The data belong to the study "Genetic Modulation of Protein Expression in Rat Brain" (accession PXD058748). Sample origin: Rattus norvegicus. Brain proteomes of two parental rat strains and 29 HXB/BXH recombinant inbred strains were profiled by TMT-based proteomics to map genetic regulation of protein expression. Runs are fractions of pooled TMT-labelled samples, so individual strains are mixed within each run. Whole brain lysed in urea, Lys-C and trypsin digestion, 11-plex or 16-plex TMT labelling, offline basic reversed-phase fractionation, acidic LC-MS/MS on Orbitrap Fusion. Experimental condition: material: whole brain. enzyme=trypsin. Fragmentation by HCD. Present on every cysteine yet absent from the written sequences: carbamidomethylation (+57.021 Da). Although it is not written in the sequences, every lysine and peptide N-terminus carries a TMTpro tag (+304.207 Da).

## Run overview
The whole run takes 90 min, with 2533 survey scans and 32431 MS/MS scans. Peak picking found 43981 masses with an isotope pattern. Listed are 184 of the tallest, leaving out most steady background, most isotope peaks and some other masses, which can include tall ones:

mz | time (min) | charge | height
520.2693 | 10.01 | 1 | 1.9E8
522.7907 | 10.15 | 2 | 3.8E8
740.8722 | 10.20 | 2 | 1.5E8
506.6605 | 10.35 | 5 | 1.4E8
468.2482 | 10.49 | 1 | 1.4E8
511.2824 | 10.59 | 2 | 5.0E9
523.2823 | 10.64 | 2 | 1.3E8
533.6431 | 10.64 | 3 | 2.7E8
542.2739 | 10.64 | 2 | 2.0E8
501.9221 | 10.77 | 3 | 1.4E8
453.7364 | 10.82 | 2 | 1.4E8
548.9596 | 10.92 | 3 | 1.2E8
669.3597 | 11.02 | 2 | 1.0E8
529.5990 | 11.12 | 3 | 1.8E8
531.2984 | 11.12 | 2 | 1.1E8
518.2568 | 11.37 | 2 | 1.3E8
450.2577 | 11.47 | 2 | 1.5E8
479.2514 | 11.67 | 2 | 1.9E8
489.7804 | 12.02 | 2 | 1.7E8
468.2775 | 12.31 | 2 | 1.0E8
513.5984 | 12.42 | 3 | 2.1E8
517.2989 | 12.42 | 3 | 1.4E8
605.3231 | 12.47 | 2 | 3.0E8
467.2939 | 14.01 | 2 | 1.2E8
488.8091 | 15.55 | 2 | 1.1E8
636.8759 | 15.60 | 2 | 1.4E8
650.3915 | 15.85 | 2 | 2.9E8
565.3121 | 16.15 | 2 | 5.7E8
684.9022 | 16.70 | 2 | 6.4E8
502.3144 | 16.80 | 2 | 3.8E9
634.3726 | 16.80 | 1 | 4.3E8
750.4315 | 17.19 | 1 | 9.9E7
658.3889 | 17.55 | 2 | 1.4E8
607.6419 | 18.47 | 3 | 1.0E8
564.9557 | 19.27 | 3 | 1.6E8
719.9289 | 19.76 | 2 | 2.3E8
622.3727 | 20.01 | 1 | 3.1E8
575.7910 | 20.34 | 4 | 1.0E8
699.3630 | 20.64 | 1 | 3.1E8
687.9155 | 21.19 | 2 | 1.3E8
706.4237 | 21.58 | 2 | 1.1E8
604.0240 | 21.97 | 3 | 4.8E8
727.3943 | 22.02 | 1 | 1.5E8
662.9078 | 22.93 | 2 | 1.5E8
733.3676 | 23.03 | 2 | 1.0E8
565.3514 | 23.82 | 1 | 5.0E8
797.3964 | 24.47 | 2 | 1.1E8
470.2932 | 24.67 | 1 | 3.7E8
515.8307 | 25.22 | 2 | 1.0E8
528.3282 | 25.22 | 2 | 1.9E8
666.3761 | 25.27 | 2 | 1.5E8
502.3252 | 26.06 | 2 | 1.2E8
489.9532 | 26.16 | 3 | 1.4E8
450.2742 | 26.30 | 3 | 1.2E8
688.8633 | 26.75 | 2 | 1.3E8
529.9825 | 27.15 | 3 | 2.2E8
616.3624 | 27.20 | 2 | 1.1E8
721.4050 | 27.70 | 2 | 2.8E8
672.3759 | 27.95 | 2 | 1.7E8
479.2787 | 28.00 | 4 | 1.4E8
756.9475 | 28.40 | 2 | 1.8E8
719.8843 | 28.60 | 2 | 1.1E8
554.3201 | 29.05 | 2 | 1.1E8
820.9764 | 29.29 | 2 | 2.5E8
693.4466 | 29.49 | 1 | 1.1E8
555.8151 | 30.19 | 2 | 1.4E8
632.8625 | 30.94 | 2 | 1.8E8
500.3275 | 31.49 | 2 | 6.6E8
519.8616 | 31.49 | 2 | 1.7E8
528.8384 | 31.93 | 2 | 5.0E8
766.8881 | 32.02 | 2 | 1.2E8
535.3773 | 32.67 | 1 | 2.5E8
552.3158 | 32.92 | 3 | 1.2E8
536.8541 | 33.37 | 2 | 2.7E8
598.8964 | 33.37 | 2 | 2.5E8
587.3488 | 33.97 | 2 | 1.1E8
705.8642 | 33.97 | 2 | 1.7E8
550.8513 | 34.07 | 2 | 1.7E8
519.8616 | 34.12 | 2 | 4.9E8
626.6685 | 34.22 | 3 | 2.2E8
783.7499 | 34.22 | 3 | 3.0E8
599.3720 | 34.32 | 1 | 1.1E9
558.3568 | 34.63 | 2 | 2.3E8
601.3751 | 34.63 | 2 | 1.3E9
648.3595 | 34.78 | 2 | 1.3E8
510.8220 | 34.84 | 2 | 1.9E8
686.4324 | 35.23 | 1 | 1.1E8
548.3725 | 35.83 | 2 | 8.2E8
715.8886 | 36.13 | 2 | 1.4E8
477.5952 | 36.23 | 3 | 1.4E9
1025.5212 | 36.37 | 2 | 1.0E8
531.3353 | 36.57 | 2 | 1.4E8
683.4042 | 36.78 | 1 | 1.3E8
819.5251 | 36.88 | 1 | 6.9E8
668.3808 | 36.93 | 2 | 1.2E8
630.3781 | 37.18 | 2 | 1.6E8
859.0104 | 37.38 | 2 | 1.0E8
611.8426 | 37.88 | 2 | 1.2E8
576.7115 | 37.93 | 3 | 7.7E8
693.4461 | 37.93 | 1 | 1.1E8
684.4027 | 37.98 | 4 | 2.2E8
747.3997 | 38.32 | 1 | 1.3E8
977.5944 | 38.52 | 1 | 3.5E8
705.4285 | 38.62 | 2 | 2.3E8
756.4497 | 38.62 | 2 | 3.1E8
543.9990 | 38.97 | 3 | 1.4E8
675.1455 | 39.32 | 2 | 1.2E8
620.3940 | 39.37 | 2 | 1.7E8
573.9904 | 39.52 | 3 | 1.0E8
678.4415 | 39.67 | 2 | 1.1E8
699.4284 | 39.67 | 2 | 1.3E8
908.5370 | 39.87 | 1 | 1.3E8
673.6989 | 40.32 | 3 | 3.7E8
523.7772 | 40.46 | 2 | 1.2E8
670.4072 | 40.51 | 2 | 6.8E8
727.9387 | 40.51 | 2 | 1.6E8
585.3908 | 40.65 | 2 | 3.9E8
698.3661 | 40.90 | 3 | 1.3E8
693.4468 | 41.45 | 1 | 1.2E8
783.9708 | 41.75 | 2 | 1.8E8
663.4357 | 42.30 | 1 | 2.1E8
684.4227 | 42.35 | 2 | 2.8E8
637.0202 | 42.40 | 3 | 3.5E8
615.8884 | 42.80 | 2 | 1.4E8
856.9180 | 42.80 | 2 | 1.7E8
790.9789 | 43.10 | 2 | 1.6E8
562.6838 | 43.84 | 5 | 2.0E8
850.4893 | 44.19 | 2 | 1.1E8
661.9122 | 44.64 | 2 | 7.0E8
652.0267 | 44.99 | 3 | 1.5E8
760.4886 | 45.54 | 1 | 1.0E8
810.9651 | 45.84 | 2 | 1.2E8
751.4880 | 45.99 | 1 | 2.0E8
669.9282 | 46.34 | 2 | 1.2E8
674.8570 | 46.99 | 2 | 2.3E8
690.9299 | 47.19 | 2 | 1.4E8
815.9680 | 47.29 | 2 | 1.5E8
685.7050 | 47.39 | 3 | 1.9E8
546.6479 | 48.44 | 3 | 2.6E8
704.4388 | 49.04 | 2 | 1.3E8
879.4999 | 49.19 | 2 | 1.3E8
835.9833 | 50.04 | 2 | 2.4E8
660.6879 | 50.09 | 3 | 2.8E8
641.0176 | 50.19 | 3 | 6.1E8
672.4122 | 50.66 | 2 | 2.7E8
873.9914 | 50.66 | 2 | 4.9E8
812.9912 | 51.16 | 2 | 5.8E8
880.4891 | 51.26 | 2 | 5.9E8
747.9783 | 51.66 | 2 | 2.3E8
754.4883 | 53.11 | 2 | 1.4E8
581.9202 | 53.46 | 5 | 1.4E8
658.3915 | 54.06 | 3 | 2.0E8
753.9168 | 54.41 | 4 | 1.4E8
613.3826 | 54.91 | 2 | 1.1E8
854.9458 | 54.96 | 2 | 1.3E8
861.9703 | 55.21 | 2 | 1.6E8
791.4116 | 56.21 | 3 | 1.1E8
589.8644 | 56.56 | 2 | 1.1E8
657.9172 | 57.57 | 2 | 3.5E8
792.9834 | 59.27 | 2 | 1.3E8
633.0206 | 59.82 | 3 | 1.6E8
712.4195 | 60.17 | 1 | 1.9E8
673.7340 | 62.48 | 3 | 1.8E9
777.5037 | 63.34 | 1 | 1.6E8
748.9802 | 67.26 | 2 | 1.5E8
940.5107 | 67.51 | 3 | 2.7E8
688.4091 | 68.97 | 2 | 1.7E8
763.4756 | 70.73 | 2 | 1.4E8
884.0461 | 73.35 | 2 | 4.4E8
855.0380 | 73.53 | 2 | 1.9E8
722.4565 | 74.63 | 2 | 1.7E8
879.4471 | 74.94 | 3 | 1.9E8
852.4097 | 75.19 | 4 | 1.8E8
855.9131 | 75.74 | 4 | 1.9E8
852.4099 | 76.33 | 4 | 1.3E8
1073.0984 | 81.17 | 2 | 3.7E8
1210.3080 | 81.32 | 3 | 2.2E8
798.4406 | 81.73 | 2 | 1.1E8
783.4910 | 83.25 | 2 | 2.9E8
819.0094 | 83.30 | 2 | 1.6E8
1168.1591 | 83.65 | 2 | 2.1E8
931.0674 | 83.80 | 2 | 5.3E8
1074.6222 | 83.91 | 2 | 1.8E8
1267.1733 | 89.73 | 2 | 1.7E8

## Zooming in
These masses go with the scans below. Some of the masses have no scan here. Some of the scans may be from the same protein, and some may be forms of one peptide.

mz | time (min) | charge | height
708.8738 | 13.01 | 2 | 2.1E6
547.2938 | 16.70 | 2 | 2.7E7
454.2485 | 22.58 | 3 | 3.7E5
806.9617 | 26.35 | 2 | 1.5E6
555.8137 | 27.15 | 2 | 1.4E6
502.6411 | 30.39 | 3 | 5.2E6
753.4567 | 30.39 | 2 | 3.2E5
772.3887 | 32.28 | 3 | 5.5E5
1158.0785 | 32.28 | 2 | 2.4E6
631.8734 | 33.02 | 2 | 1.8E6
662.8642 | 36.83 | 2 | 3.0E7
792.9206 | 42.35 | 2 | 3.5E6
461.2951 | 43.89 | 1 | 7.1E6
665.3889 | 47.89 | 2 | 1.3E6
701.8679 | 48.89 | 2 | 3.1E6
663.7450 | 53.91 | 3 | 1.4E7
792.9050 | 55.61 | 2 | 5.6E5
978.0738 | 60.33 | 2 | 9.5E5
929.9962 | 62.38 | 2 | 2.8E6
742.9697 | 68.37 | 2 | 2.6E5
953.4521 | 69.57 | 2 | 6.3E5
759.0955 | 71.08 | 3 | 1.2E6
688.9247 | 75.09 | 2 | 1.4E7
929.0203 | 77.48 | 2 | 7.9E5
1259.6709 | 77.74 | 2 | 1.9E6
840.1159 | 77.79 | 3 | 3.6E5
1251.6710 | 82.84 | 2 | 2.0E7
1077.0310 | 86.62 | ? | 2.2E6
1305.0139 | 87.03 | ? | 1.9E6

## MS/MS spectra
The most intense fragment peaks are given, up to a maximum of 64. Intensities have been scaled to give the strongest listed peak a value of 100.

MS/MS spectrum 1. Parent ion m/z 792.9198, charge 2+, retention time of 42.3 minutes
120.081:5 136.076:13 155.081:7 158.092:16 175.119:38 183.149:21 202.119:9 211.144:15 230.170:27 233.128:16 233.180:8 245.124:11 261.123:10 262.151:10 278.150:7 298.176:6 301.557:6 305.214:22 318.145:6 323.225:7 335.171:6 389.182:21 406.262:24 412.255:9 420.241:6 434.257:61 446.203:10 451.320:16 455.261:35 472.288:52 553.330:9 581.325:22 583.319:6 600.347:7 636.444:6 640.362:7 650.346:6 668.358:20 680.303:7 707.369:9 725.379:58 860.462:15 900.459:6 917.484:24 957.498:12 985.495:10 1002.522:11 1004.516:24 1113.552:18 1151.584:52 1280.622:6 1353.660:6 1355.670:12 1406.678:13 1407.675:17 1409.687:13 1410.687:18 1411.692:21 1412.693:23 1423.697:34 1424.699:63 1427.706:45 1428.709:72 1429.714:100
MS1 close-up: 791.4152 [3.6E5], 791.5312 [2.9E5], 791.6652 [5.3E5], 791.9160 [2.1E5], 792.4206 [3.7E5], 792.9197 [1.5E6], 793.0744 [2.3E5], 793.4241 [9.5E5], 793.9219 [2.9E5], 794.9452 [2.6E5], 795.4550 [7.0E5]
Interpretation: EFSGPYQPLSR
Match probability: 0.99
Marked peaks:
120.081 → immonium F
136.076 → immonium Y
155.081 → internal GP
158.092 → y_1-NH3
175.119 → y_1
183.149 → internal PL-CO
211.144 → internal PL
233.128 → internal PY-CO
245.124 → y_2-NH3
261.123 → internal PY
262.151 → y_2
298.176 → internal PLS
305.214 → whole tag
318.145 → internal GPY
389.182 → internal PYQ
406.262 → a_1
434.257 → b_1
446.203 → internal GPYQ
455.261 → y_4-NH3
472.288 → y_4
553.330 → a_2
581.325 → b_2
583.319 → y_5-NH3
600.347 → y_5
640.362 → a_3
650.346 → b_3-H2O
668.358 → b_3
707.369 → b_4-H2O
725.379 → b_4
860.462 → y_7
900.459 → y_8-NH3
917.484 → y_8
957.498 → a_6
985.495 → b_6
1004.516 → y_9
1113.552 → b_7
1151.584 → y_10

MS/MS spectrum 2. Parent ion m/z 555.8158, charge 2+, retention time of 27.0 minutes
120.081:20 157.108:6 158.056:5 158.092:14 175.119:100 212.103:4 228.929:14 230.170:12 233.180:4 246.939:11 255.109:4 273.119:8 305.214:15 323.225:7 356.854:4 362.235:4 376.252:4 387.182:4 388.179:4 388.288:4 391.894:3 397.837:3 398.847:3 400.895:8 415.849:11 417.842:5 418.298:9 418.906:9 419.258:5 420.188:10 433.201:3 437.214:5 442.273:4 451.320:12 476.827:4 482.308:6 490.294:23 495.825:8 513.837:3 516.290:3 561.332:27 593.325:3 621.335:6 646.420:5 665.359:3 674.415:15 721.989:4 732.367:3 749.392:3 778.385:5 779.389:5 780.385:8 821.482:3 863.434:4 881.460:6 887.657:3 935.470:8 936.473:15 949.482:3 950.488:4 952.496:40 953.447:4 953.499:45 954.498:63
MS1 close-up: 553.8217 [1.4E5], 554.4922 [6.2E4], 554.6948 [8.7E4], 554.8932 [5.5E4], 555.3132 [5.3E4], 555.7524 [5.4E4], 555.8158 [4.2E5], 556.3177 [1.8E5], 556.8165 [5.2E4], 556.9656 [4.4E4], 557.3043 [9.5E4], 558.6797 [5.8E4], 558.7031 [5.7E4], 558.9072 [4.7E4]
Interpretation: GQALFDR
Match probability: 0.98
Marked peaks:
120.081 → immonium F
157.108 → y_1-H2O
158.092 → y_1-NH3
175.119 → y_1
273.119 → y_2-NH3
305.214 → whole tag
362.235 → b_1
420.188 → y_3-NH3
437.214 → y_3
490.294 → b_2
561.332 → b_3
621.335 → y_5
646.420 → a_4
674.415 → b_4
732.367 → y_6-NH3
749.392 → y_6
821.482 → b_5

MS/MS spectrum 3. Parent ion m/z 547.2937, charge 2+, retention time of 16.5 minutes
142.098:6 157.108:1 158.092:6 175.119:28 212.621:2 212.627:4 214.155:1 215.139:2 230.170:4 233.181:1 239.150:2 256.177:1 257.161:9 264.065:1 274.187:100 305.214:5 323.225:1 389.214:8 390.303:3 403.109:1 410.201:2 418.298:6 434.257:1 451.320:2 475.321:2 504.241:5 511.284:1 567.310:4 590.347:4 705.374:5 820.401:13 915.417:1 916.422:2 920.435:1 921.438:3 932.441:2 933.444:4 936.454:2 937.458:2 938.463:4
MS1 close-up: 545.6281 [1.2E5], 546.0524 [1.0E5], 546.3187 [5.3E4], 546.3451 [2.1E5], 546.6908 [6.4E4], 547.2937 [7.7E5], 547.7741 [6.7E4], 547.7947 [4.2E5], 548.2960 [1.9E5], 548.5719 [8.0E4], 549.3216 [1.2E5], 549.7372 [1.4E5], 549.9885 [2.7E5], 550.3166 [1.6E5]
Interpretation: LGDDDVR
Match probability: 0.99
Marked peaks:
157.108 → y_1-H2O
158.092 → y_1-NH3
175.119 → y_1
256.177 → y_2-H2O
257.161 → y_2-NH3
274.187 → y_2
305.214 → whole tag
389.214 → y_3
390.303 → a_1
403.109 → internal GDDD
418.298 → b_1
475.321 → b_2
504.241 → y_4
590.347 → b_3
705.374 → b_4
820.401 → b_5

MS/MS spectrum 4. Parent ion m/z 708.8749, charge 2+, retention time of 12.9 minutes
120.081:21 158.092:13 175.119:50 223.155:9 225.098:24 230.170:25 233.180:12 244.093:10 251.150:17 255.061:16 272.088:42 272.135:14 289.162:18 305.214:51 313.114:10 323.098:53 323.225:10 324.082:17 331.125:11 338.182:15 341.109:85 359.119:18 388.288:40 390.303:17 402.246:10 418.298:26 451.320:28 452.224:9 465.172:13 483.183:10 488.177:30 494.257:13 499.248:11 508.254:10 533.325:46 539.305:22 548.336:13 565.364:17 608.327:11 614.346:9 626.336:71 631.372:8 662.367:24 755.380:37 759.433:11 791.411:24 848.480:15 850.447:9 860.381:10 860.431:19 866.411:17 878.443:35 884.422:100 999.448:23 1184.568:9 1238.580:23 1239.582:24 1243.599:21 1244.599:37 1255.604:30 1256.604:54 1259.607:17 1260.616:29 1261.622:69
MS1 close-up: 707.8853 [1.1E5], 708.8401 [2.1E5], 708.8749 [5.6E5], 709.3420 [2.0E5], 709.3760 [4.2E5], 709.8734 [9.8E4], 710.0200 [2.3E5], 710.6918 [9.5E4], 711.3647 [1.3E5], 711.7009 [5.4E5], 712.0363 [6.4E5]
Interpretation: LDEESHINR
Match probability: 0.99
Marked peaks:
158.092 → y_1-NH3
175.119 → y_1
272.135 → y_2-NH3
289.162 → y_2
305.214 → whole tag
338.182 → internal SHI
390.303 → a_1
402.246 → y_3
418.298 → b_1
452.224 → internal SHIN
483.183 → internal EESH
499.248 → b_6-H2O++
508.254 → b_6++
533.325 → b_2
539.305 → y_4
608.327 → y_5-H2O
626.336 → y_5
662.367 → b_3
755.380 → y_6
791.411 → b_4
850.447 → a_5
860.431 → b_5-H2O
866.411 → y_7-H2O
878.443 → b_5
884.422 → y_7
999.448 → y_8

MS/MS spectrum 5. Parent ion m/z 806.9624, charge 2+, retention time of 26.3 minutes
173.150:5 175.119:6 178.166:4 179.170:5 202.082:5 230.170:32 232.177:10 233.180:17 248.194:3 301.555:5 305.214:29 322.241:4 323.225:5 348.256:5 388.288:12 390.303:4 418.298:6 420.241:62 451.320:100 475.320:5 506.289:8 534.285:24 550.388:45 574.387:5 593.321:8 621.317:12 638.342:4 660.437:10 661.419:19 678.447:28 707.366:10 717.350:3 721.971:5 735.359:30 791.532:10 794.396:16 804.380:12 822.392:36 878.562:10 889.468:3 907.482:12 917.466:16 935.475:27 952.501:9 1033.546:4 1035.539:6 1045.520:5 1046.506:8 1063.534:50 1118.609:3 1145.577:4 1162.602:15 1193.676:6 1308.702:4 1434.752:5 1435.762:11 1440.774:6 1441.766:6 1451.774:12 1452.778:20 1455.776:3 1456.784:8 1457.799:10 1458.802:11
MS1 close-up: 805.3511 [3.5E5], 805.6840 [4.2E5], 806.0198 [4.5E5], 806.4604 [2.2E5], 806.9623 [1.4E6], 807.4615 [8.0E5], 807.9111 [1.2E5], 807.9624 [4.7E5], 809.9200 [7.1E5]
Interpretation: DNSNSLQVK
Match probability: 0.99
Marked peaks:
202.082 → internal NS
305.214 → whole tag
420.241 → b_1
451.320 → y_1
506.289 → a_2
534.285 → b_2
550.388 → y_2
593.321 → a_3
621.317 → b_3
660.437 → y_3-H2O
661.419 → y_3-NH3
678.447 → y_3
707.366 → a_4
717.350 → b_4-H2O
735.359 → b_4
791.532 → y_4
794.396 → a_5
804.380 → b_5-H2O
822.392 → b_5
878.562 → y_5
907.482 → a_6
917.466 → b_6-H2O
935.475 → b_6
1035.539 → a_7
1045.520 → b_7-H2O
1046.506 → b_7-NH3
1063.534 → b_7
1145.577 → b_8-NH3
1162.602 → b_8
1193.676 → y_8

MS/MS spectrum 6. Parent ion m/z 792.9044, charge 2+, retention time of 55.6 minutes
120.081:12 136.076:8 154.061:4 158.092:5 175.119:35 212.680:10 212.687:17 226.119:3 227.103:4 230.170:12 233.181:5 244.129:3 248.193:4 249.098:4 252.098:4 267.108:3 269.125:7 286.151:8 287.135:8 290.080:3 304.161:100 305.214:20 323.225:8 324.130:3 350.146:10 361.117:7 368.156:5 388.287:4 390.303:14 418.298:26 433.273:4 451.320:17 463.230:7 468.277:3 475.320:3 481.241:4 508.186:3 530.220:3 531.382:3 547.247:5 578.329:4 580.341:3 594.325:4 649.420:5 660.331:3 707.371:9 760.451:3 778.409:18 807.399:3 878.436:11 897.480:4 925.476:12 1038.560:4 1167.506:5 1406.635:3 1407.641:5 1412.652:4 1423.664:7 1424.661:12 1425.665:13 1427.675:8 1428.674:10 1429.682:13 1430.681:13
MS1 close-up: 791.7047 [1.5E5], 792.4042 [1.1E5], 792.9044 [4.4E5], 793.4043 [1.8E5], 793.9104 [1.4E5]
Interpretation: LCEAFLAGDER
Match probability: 0.99
Marked peaks:
120.081 → immonium F
158.092 → y_1-NH3
175.119 → y_1
286.151 → y_2-H2O
287.135 → y_2-NH3
290.080 → internal CE
304.161 → y_2
305.214 → whole tag
361.117 → internal CEA
390.303 → a_1
418.298 → b_1
508.186 → internal CEAF
530.220 → y_5-NH3
547.247 → y_5
578.329 → b_2
660.331 → y_6
707.371 → b_3
778.409 → b_4
807.399 → y_7
878.436 → y_8
897.480 → a_5
925.476 → b_5
1038.560 → b_6
1167.506 → y_10

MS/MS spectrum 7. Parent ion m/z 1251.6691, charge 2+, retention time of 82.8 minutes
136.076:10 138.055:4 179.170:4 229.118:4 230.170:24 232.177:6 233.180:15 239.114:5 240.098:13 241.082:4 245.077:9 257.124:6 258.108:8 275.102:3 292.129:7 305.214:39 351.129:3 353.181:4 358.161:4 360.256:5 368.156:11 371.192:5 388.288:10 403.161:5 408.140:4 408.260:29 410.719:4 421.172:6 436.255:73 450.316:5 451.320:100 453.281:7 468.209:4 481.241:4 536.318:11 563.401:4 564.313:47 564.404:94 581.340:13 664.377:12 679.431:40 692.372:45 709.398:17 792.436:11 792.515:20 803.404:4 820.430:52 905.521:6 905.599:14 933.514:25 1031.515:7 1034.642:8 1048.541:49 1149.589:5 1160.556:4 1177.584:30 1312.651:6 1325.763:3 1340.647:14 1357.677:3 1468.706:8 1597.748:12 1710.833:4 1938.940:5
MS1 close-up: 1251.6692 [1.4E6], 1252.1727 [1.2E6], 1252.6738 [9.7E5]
Interpretation: MQQQLDEYQELLDIK
Match probability: 0.99
Marked peaks:
136.076 → immonium Y
229.118 → internal LD
240.098 → internal QE-H2O
245.077 → internal DE
257.124 → internal QQ
258.108 → internal QE
292.129 → internal YQ
305.214 → whole tag
353.181 → internal QEL-H2O
358.161 → internal LDE
371.192 → internal QEL
403.161 → internal EYQ-H2O
408.140 → internal DEY
408.260 → a_1
421.172 → internal EYQ
436.255 → b_1
451.320 → y_1
536.318 → a_2
564.313 → b_2
564.404 → y_2
664.377 → a_3
679.431 → y_3
692.372 → b_3
792.436 → a_4
792.515 → y_4
803.404 → b_4-NH3
820.430 → b_4
905.521 → a_5
905.599 → y_5
933.514 → b_5
1031.515 → b_6-NH3
1034.642 → y_6
1048.541 → b_6
1149.589 → a_7
1160.556 → b_7-NH3
1177.584 → b_7
1312.651 → a_8
1325.763 → y_8
1340.647 → b_8
1468.706 → b_9
1597.748 → b_10
1710.833 → b_11
1938.940 → b_13

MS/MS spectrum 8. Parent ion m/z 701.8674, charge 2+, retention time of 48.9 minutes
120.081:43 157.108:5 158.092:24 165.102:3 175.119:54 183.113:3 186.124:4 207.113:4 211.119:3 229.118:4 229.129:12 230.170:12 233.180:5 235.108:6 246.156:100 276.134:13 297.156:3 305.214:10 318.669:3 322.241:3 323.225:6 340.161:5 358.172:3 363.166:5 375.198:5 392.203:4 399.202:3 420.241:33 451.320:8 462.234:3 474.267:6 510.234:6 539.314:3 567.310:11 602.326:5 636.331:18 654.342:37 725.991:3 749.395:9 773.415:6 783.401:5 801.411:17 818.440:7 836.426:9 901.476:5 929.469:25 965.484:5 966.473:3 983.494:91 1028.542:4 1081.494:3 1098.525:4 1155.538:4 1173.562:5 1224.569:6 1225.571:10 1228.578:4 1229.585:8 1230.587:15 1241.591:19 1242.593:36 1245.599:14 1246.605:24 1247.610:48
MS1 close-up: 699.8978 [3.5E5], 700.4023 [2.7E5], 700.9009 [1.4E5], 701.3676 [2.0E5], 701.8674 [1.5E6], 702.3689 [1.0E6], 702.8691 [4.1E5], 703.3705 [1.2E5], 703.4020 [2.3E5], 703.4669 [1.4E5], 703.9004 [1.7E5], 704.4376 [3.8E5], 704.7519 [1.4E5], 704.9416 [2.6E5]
Interpretation: DFSFQVEAR
Match probability: 0.99
Marked peaks:
120.081 → immonium F
157.108 → y_1-H2O
158.092 → y_1-NH3
175.119 → y_1
207.113 → internal FS-CO
229.118 → internal VE
229.129 → y_2-NH3
235.108 → internal FS
246.156 → y_2
276.134 → internal FQ
305.214 → whole tag
358.172 → y_3-NH3
363.166 → internal SFQ
375.198 → y_3
420.241 → b_1
462.234 → internal SFQV
474.267 → y_4
510.234 → internal FSFQ
539.314 → a_2
567.310 → b_2
602.326 → y_5
636.331 → b_3-H2O
654.342 → b_3
749.395 → y_6
773.415 → a_4
783.401 → b_4-H2O
801.411 → b_4
836.426 → y_7
901.476 → a_5
929.469 → b_5
965.484 → y_8-H2O
966.473 → y_8-NH3
983.494 → y_8
1028.542 → b_6

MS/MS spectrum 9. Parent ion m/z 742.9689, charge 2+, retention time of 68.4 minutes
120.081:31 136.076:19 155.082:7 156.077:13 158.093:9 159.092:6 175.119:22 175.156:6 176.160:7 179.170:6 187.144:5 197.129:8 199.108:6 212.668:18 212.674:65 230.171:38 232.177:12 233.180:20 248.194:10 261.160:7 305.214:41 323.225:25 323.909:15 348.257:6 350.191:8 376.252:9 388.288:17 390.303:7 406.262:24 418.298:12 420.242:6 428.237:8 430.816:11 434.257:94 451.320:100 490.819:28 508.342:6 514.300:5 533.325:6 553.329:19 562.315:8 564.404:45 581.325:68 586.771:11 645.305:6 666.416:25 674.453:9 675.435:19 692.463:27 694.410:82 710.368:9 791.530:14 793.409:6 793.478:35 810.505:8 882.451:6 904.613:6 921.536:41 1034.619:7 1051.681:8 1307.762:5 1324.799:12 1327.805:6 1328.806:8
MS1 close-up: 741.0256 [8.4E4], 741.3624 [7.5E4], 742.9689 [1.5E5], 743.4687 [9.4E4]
Interpretation: EFLVQLK
Match probability: 0.99
Marked peaks:
120.081 → immonium F
261.160 → internal FL
305.214 → whole tag
406.262 → a_1
434.257 → b_1
451.320 → y_1
553.329 → a_2
564.404 → y_2
581.325 → b_2
666.416 → a_3
674.453 → y_3-H2O
675.435 → y_3-NH3
692.463 → y_3
694.410 → b_3
791.530 → y_4
793.478 → b_4
904.613 → y_5
921.536 → b_5
1034.619 → b_6
1051.681 → y_6

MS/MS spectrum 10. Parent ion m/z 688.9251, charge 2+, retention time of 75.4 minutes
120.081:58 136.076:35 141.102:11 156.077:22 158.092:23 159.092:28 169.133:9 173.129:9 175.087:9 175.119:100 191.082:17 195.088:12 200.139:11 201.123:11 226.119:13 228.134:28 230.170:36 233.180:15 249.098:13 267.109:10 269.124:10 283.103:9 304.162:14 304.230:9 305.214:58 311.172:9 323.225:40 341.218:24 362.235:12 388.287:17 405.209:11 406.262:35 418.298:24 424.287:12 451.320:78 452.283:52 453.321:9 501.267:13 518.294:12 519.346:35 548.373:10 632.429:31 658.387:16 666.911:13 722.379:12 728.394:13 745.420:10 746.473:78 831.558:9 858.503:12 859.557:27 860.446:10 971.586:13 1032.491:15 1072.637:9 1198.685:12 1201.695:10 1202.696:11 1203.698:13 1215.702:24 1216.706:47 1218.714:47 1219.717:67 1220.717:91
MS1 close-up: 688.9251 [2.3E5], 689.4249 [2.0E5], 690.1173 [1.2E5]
Interpretation: TLINILTER
Match probability: 0.99
Marked peaks:
158.092 → y_1-NH3
175.119 → y_1
304.162 → y_2
305.214 → whole tag
341.218 → internal LIN
405.209 → y_3
406.262 → b_1
501.267 → y_4-NH3
518.294 → y_4
519.346 → b_2
632.429 → b_3
728.394 → y_6-NH3
745.420 → y_6
746.473 → b_4
831.558 → a_5
858.503 → y_7
859.557 → b_5
971.586 → y_8

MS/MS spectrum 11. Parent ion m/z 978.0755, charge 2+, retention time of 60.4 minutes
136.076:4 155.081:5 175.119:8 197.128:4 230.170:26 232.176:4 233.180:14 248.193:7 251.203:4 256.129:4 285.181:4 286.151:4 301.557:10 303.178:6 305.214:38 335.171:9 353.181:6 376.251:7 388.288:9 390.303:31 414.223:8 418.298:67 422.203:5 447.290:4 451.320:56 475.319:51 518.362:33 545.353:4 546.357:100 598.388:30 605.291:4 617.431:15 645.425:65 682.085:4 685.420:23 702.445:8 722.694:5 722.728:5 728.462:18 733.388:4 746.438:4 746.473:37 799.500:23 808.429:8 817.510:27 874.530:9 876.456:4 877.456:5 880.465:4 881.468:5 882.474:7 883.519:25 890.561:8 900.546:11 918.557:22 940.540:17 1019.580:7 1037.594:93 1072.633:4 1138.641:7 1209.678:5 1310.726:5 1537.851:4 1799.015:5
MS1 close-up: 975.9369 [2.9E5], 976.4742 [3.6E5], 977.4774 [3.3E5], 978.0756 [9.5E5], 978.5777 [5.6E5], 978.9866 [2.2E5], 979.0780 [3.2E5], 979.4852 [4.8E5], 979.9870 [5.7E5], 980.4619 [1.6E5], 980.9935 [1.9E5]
Interpretation: LGAVTATPGPTSFK
Match probability: 0.99
Marked peaks:
155.081 → internal PG
256.129 → internal TPG
305.214 → whole tag
353.181 → internal TPGP
390.303 → a_1
418.298 → b_1
451.320 → y_1
475.319 → b_2
518.362 → a_3
546.357 → b_3
598.388 → y_2
617.431 → a_4
645.425 → b_4
685.420 → y_3
728.462 → b_5-H2O
746.473 → b_5
799.500 → b_6-H2O
817.510 → b_6
883.519 → y_5
890.561 → a_7
900.546 → b_7-H2O
918.557 → b_7
940.540 → y_6
1019.580 → y_7-H2O
1037.594 → y_7
1072.633 → b_9
1138.641 → y_8
1209.678 → y_9
1310.726 → y_10
1537.851 → y_13

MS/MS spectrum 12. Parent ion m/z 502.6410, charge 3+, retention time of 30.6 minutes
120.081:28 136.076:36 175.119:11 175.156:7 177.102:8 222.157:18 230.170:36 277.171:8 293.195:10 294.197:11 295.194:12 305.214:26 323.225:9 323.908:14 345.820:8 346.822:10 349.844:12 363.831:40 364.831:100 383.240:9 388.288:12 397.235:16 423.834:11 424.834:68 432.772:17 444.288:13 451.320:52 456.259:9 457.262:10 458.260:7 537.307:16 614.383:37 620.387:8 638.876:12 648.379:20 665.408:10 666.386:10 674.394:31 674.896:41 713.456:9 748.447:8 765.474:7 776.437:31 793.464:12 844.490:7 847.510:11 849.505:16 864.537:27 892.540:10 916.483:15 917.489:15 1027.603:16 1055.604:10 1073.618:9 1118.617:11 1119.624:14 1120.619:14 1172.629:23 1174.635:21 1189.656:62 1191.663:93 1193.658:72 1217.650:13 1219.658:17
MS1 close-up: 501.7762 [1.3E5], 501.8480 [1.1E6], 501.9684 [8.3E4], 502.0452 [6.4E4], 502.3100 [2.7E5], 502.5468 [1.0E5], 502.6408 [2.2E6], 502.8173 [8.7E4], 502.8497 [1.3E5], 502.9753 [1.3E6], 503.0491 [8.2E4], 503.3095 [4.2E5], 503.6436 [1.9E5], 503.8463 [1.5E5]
Interpretation: RGFQVYK
Match probability: 0.95
Marked peaks:
120.081 → immonium F
136.076 → immonium Y
305.214 → whole tag
397.235 → b_4++
451.320 → y_1
614.383 → y_2
648.379 → b_3-NH3
665.408 → b_3
713.456 → y_3
765.474 → a_4
776.437 → b_4-NH3
793.464 → b_4
864.537 → a_5
892.540 → b_5
1027.603 → a_6
1055.604 → b_6

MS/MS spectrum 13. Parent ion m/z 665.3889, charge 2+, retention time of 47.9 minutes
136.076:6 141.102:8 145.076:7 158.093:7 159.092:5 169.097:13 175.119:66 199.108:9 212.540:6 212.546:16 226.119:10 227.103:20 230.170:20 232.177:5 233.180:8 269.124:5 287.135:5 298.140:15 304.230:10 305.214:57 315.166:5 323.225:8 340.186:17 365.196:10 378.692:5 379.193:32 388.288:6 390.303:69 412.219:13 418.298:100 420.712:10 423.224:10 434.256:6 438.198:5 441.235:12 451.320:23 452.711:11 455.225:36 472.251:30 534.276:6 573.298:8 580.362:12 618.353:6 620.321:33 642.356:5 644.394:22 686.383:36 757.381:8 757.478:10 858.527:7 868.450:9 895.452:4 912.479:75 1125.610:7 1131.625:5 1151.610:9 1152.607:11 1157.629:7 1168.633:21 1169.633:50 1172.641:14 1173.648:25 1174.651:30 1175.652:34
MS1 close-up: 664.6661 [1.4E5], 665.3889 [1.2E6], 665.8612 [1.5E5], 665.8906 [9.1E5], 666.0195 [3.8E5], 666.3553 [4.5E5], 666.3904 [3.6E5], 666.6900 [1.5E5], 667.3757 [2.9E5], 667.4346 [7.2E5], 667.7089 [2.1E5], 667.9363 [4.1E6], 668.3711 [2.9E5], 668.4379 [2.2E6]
Interpretation: LPELTPAER
Match probability: 0.99
Marked peaks:
141.102 → internal PA-CO
158.093 → y_1-NH3
169.097 → internal PA
175.119 → y_1
199.108 → internal TP
227.103 → internal PE
287.135 → y_2-NH3
298.140 → internal PAE
305.214 → whole tag
340.186 → internal PEL
390.303 → a_1
418.298 → b_1
441.235 → internal PELT
455.225 → y_4-NH3
472.251 → y_4
573.298 → y_5
644.394 → b_3
686.383 → y_6
757.478 → b_4
858.527 → b_5
895.452 → y_8-NH3
912.479 → y_8

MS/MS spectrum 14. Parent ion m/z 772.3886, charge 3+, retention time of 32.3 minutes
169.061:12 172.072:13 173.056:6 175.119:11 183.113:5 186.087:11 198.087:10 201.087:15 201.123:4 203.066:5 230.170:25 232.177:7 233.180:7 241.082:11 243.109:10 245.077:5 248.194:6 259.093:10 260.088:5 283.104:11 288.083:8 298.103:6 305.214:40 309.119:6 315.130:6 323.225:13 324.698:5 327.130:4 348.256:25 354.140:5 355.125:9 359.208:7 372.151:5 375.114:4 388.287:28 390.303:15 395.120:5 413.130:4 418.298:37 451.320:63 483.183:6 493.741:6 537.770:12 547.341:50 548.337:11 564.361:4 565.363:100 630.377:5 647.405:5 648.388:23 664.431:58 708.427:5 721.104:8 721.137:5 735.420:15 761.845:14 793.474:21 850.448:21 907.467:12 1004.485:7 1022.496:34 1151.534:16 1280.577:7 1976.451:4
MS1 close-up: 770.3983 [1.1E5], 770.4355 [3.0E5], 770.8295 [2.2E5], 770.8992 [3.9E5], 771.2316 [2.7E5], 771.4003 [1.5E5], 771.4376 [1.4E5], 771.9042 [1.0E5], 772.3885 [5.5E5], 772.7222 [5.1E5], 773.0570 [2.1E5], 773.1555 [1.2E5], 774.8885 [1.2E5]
Interpretation: LETSDGDEEGNAEVNK
Match probability: 0.99
Marked peaks:
172.072 → internal GN
173.056 → internal DG
186.087 → internal NA
201.087 → internal AE
203.066 → internal SD
241.082 → internal EE-H2O
243.109 → internal GNA
245.077 → internal DE
259.093 → internal EE
260.088 → internal SDG
288.083 → internal DGD
305.214 → whole tag
315.130 → internal NAE
372.151 → internal EGNA
375.114 → internal SDGD
390.303 → a_1
418.298 → b_1
451.320 → y_1
547.341 → b_2
548.337 → y_2-NH3
565.363 → y_2
630.377 → b_3-H2O
647.405 → y_3-NH3
648.388 → b_3
664.431 → y_3
735.420 → b_4
793.474 → y_4
850.448 → b_5
907.467 → b_6
1004.485 → b_7-H2O
1022.496 → b_7
1151.534 → b_8
1280.577 → b_9

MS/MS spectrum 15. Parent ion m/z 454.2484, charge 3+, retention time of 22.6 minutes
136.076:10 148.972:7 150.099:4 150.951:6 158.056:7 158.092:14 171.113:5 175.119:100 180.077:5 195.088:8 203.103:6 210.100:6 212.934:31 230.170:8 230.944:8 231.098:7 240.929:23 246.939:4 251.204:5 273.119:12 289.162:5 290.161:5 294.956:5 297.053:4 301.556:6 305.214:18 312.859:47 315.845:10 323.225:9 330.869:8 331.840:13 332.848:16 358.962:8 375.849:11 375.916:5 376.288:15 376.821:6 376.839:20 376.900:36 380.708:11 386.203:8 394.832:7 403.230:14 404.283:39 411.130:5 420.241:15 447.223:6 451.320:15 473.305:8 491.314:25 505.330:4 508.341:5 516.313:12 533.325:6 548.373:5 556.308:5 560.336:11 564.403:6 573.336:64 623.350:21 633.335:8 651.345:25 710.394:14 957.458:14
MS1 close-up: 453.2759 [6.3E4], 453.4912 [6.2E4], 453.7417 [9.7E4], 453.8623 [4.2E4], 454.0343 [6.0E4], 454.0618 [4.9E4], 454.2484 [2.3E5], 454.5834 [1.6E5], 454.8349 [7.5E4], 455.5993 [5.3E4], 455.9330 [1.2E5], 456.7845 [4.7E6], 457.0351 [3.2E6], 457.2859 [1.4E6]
Interpretation: VSCHGLLDR
Match probability: 0.99
Marked peaks:
158.092 → y_1-NH3
171.113 → internal GL
175.119 → y_1
195.088 → internal HG
273.119 → y_2-NH3
305.214 → whole tag
376.288 → a_1
386.203 → y_3-NH3
403.230 → y_3
404.283 → b_1
473.305 → b_2-H2O
491.314 → b_2
516.313 → y_4
556.308 → y_5-NH3
573.336 → y_5
623.350 → a_3
633.335 → b_3-H2O
651.345 → b_3
710.394 → y_6
957.458 → y_8

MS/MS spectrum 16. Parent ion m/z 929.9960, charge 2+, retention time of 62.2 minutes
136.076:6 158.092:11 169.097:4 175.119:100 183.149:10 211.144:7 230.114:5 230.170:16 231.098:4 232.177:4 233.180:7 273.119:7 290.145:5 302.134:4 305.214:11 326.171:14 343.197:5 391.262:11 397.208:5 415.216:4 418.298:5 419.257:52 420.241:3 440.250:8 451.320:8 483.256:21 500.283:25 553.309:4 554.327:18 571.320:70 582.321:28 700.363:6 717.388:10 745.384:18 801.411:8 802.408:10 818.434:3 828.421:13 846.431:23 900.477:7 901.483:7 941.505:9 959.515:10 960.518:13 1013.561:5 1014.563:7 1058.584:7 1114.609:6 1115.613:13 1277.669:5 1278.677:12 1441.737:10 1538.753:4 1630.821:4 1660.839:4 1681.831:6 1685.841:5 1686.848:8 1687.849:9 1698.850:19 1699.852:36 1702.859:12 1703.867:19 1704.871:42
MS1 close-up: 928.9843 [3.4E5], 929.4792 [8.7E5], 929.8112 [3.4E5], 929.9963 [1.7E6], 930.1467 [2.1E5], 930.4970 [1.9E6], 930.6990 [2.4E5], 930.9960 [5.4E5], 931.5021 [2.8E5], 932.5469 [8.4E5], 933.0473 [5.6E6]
Interpretation: NYYTIVTEAPLDR
Match probability: 0.99
Marked peaks:
136.076 → immonium Y
158.092 → y_1-NH3
169.097 → internal AP
175.119 → y_1
183.149 → internal PL-CO
211.144 → internal PL
231.098 → internal TE
273.119 → y_2-NH3
290.145 → y_2
302.134 → internal TEA
305.214 → whole tag
326.171 → internal PLD
391.262 → a_1
397.208 → internal APLD
419.257 → b_1
483.256 → y_4-NH3
500.283 → y_4
553.309 → y_5-H2O
554.327 → a_2
571.320 → y_5
582.321 → b_2
700.363 → y_6
717.388 → a_3
745.384 → b_3
801.411 → y_7
818.434 → a_4
828.421 → b_4-H2O
846.431 → b_4
900.477 → y_8
901.483 → y_8 13C
941.505 → b_5-H2O
959.515 → b_5
1013.561 → y_9
1058.584 → b_6
1114.609 → y_10
1277.669 → y_11

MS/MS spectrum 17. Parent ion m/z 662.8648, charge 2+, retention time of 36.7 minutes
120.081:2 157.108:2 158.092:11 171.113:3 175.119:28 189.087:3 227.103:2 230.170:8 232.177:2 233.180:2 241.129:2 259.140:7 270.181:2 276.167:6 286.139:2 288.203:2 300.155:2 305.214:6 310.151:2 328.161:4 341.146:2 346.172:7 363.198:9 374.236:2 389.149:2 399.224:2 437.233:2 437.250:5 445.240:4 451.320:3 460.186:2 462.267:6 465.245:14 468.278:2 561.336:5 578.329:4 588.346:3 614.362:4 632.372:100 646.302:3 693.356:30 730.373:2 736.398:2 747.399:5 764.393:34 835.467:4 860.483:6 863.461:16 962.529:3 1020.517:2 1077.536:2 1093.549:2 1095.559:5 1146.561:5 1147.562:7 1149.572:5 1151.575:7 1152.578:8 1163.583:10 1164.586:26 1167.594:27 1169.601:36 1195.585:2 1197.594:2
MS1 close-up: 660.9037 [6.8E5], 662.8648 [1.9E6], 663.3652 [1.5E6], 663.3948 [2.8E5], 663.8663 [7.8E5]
Interpretation: CLDAVVSTR
Match probability: 0.99
Marked peaks:
157.108 → y_1-H2O
158.092 → y_1-NH3
171.113 → internal AV
175.119 → y_1
189.087 → internal ST
259.140 → y_2-NH3
270.181 → internal AVV
276.167 → y_2
286.139 → internal DAV
300.155 → internal LDA
305.214 → whole tag
346.172 → y_3-NH3
363.198 → y_3
399.224 → internal LDAV
437.250 → a_1
445.240 → y_4-NH3
462.267 → y_4
465.245 → b_1
561.336 → y_5
578.329 → b_2
614.362 → y_6-H2O
632.372 → y_6
693.356 → b_3
730.373 → y_7-NH3
736.398 → a_4
747.399 → y_7
764.393 → b_4
835.467 → a_5
860.483 → y_8
863.461 → b_5
962.529 → b_6

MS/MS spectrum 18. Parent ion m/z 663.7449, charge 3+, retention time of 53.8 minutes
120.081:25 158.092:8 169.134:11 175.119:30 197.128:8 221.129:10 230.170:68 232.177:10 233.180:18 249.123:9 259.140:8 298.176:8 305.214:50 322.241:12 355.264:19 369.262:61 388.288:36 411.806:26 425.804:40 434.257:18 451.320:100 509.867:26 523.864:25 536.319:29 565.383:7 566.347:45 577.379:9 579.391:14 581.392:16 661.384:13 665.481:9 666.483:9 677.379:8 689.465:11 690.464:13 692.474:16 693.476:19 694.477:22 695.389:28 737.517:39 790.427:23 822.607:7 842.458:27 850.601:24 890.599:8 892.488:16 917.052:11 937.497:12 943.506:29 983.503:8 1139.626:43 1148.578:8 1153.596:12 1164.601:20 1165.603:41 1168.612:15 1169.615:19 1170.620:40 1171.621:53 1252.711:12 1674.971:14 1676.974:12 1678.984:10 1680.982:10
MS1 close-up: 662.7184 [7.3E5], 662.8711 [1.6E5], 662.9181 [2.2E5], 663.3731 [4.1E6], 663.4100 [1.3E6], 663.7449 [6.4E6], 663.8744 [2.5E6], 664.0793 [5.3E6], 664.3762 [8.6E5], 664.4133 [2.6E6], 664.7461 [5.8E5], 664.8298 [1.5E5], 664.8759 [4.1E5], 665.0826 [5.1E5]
Interpretation: KLPVTFEDK
Match probability: 0.99
Marked peaks:
120.081 → immonium F
298.176 → internal PVT
305.214 → whole tag
369.262 → b_1++
425.804 → b_2++
451.320 → y_1
523.864 → b_4++
565.383 → b_5-H2O++
566.347 → y_2
677.379 → y_3-H2O
695.389 → y_3
737.517 → b_1
822.607 → a_2
842.458 → y_4
850.601 → b_2
943.506 → y_5
1139.626 → y_7
1252.711 → y_8

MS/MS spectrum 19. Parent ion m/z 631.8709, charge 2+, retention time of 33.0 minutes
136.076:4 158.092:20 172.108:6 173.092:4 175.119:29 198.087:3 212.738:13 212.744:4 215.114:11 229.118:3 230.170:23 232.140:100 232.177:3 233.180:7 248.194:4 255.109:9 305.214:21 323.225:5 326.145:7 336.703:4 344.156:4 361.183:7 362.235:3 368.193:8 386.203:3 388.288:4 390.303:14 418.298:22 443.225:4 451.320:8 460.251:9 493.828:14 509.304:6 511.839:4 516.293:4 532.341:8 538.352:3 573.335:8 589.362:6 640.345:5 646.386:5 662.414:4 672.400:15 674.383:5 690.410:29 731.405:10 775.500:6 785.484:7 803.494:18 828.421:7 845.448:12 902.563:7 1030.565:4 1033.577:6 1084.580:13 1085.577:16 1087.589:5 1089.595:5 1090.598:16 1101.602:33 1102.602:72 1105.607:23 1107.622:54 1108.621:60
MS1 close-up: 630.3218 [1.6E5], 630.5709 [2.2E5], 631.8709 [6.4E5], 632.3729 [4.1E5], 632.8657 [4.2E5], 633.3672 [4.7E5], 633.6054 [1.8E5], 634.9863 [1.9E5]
Interpretation: LNGTIVEGR
Match probability: 0.99
Marked peaks:
158.092 → y_1-NH3
175.119 → y_1
215.114 → y_2-NH3
229.118 → internal VE
232.140 → y_2
305.214 → whole tag
344.156 → y_3-NH3
361.183 → y_3
386.203 → internal NGTI
390.303 → a_1
418.298 → b_1
443.225 → y_4-NH3
460.251 → y_4
532.341 → b_2
573.335 → y_5
589.362 → b_3
662.414 → a_4
672.400 → b_4-H2O
674.383 → y_6
690.410 → b_4
731.405 → y_7
775.500 → a_5
785.484 → b_5-H2O
803.494 → b_5
828.421 → y_8-NH3
845.448 → y_8
902.563 → b_6

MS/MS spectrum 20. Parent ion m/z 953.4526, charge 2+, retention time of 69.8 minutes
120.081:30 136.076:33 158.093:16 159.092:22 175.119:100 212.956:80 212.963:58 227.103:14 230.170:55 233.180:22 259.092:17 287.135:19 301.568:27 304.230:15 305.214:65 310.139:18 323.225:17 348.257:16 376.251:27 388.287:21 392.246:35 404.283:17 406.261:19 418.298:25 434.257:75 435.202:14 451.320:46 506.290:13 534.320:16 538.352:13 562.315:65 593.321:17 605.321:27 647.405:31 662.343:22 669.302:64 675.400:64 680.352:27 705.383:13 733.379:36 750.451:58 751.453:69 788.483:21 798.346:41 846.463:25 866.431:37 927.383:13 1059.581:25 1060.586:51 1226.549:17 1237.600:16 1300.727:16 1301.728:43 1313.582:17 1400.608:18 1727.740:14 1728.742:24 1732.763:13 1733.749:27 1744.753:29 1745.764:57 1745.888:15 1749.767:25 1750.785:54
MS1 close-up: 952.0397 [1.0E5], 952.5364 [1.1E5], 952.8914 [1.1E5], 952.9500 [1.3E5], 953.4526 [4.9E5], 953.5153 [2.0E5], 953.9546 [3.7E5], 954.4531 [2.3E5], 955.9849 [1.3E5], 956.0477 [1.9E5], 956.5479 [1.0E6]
Interpretation: SNSSWLEEFSMER
Match probability: 0.99
Marked peaks:
120.081 → immonium F
158.093 → y_1-NH3
159.092 → immonium W
175.119 → y_1
287.135 → y_2-NH3
305.214 → whole tag
392.246 → b_1
435.202 → y_3
506.290 → b_2
593.321 → b_3
662.343 → b_4-H2O
669.302 → y_5
680.352 → b_4
798.346 → y_6
866.431 → b_5
927.383 → y_7
1226.549 → y_9
1237.600 → b_8
1313.582 → y_10
1400.608 → y_11

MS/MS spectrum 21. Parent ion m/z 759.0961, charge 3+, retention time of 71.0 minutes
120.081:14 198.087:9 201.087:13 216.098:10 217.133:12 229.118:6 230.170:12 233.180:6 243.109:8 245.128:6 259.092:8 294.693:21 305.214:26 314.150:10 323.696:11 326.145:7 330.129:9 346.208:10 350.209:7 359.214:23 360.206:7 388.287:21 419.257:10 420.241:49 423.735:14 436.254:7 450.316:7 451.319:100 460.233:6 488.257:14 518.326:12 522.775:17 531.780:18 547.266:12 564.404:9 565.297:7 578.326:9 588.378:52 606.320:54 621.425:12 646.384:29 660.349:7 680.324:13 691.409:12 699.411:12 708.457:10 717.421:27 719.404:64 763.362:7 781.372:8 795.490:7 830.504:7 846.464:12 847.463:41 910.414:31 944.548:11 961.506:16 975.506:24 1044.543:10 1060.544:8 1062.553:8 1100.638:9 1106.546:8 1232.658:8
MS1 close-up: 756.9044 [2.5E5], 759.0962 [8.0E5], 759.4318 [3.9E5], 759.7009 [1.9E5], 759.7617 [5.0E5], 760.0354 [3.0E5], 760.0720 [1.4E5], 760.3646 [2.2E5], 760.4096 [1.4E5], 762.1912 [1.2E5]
Interpretation: DWIQNTLGVNLEHK
Match probability: 0.99
Marked peaks:
198.087 → internal NT-H2O
216.098 → internal NT
243.109 → internal QN
294.693 → y_2++
305.214 → whole tag
350.209 → y_3-H2O++
359.214 → y_3++
420.241 → b_1
451.319 → y_1
578.326 → a_2
588.378 → y_2
606.320 → b_2
691.409 → a_3
699.411 → y_3-H2O
717.421 → y_3
719.404 → b_3
830.504 → y_4
847.463 → b_4
944.548 → y_5
961.506 → b_5
1044.543 → b_6-H2O
1062.553 → b_6
1100.638 → y_7
1232.658 → b_8
Probably mixed in: NVQAEEMVEFSSGLK (3+, m/z 759.41): b_2 518.326, y_2 564.404, y_3 621.425, b_3 646.384, y_4 708.457, y_5 795.490, b_5 846.464, b_6 975.506, b_7 1106.546

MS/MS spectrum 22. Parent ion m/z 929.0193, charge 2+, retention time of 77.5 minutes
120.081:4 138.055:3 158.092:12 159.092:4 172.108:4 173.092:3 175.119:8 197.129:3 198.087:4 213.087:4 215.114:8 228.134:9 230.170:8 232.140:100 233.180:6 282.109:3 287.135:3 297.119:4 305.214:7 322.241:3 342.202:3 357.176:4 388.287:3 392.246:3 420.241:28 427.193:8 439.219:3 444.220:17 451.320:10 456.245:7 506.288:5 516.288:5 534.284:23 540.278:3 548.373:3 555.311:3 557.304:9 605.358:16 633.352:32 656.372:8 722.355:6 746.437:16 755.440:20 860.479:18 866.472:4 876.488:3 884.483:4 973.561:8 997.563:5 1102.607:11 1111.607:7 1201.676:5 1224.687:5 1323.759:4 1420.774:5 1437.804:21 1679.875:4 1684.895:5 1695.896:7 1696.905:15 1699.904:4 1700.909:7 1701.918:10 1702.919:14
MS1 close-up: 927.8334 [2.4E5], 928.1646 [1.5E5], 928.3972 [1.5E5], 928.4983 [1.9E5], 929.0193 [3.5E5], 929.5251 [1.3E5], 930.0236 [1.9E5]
Interpretation: DNVINLEVVLPDGR
Match probability: 0.99
Marked peaks:
158.092 → y_1-NH3
175.119 → y_1
213.087 → internal PD
215.114 → y_2-NH3
228.134 → internal IN
232.140 → y_2
305.214 → whole tag
342.202 → internal LEV
357.176 → internal NLE
392.246 → a_1
420.241 → b_1
427.193 → y_4-NH3
444.220 → y_4
456.245 → internal NLEV
506.288 → a_2
534.284 → b_2
540.278 → y_5-NH3
557.304 → y_5
605.358 → a_3
633.352 → b_3
656.372 → y_6
746.437 → b_4
755.440 → y_7
860.479 → b_5
866.472 → y_8-H2O
884.483 → y_8
973.561 → b_6
997.563 → y_9
1102.607 → b_7
1111.607 → y_10
1201.676 → b_8
1224.687 → y_11
1323.759 → y_12
1420.774 → y_13-NH3
1437.804 → y_13

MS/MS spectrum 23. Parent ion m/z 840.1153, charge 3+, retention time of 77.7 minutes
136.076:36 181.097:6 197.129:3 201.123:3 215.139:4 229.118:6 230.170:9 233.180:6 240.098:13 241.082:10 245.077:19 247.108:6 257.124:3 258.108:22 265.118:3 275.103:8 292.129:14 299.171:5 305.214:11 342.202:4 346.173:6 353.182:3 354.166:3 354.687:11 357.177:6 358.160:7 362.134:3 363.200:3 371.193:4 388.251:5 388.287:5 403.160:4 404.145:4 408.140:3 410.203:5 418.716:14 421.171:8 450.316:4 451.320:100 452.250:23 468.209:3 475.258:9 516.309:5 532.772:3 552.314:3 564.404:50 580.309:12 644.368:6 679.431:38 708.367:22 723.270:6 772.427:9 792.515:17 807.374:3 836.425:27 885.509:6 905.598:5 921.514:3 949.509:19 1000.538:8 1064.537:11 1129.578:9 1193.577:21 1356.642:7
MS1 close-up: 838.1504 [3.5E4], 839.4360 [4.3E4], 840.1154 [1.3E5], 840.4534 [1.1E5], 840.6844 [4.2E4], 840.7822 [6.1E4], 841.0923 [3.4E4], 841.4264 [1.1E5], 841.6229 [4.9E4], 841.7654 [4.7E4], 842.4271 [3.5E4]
Relative to scan 7, this peptide measures about 16.00 Da heavier. Shared peaks include scan 7's y_1, y_2, y_3, y_4 and y_5. Moved by the same mass: scan 7's b_1 to 452.250, b_2 to 580.309, b_3 to 708.367, b_4 to 836.425, b_5 to 949.509.
Interpretation: M(ox)QQQLDEYQELLDIK
Match probability: 0.99
Marked peaks:
136.076 → immonium Y
201.123 → internal LD-CO
229.118 → internal LD
240.098 → internal QE-H2O
245.077 → internal DE
257.124 → internal QQ
258.108 → internal QE
292.129 → internal YQ
305.214 → whole tag
342.202 → internal LLD
353.182 → internal QEL-H2O
357.177 → internal QLD
358.160 → internal LDE
371.193 → internal QEL
388.251 → y_4-NH3++
403.160 → internal EYQ-H2O
408.140 → internal DEY
421.171 → internal EYQ
451.320 → y_1
452.250 → b_1
516.309 → b_2-CH4SO
552.314 → a_2
564.404 → y_2
580.309 → b_2
644.368 → b_3-CH4SO
679.431 → y_3
708.367 → b_3
772.427 → b_4-CH4SO
792.515 → y_4
836.425 → b_4
885.509 → b_5-CH4SO
905.598 → y_5
921.514 → a_5
949.509 → b_5
1000.538 → b_6-CH4SO
1064.537 → b_6
1129.578 → b_7-CH4SO
1193.577 → b_7
1356.642 → b_8

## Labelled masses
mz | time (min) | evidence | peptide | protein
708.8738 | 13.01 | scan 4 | LDEESHINR | Cacna1e
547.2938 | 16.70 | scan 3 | LGDDDVR | Caprin1
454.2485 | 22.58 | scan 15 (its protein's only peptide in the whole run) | VSCHGLLDR | Cpne6 (rests on one peptide)
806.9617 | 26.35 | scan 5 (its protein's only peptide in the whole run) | DNSNSLQVK | Rasgrp2 (rests on one peptide)
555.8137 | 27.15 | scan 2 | GQALFDR | Epb41l2
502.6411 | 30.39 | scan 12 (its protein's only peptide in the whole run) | RGFQVYK | Cyc1 (rests on one peptide)
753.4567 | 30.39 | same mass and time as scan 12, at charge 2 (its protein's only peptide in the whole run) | RGFQVYK | Cyc1 (rests on one peptide)
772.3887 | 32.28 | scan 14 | LETSDGDEEGNAEVNK | Trpv2
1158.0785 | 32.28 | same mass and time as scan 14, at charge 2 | LETSDGDEEGNAEVNK | Trpv2
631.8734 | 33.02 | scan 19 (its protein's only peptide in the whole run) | LNGTIVEGR | Rbfox3 (rests on one peptide)
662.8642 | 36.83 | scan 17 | CLDAVVSTR | Cand1
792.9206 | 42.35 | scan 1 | EFSGPYQPLSR | Trpv2
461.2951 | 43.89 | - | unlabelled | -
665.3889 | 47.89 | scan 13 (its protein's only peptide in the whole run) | LPELTPAER | Galt (rests on one peptide)
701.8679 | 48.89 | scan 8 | DFSFQVEAR | Pcdh10
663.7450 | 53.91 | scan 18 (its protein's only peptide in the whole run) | KLPVTFEDK | Itsn1 (rests on one peptide)
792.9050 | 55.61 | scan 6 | LCEAFLAGDER | Engase
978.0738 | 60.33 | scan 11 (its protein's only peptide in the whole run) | LGAVTATPGPTSFK | Zfp512 (rests on one peptide)
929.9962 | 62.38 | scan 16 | NYYTIVTEAPLDR | Pcdh10
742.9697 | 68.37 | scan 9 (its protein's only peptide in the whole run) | EFLVQLK | Pip4k2c (rests on one peptide)
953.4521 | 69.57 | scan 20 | SNSSWLEEFSMER | Cacna1e
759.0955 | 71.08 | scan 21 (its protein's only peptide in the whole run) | DWIQNTLGVNLEHK | Agps (rests on one peptide)
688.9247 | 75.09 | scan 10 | TLINILTER | Anxa3
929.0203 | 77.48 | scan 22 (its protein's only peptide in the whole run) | DNVINLEVVLPDGR | Ldhd (rests on one peptide)
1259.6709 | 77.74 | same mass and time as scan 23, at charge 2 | M(ox)QQQLDEYQELLDIK | Lmna
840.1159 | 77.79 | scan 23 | M(ox)QQQLDEYQELLDIK | Lmna
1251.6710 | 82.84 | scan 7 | MQQQLDEYQELLDIK | Lmna
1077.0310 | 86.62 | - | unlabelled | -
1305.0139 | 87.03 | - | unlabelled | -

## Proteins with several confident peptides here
- Scans 1 and 14: 2 peptides of Transient receptor potential cation channel subfamily V member 2 (Trpv2, Q9WUD2). These scans cover residues 12-27 and 318-328 of its 761 residues.
- Scans 4 and 20: 2 peptides of Voltage-dependent R-type calcium channel subunit alpha-1E (Cacna1e, Q07652). These scans cover residues 1586-1594 and 1938-1950 of its 2222 residues.
- Scans 8 and 16: 2 peptides of Protocadherin 10 (Pcdh10, D3ZRX7). These scans cover residues 411-423 and 538-546 of its 1088 residues.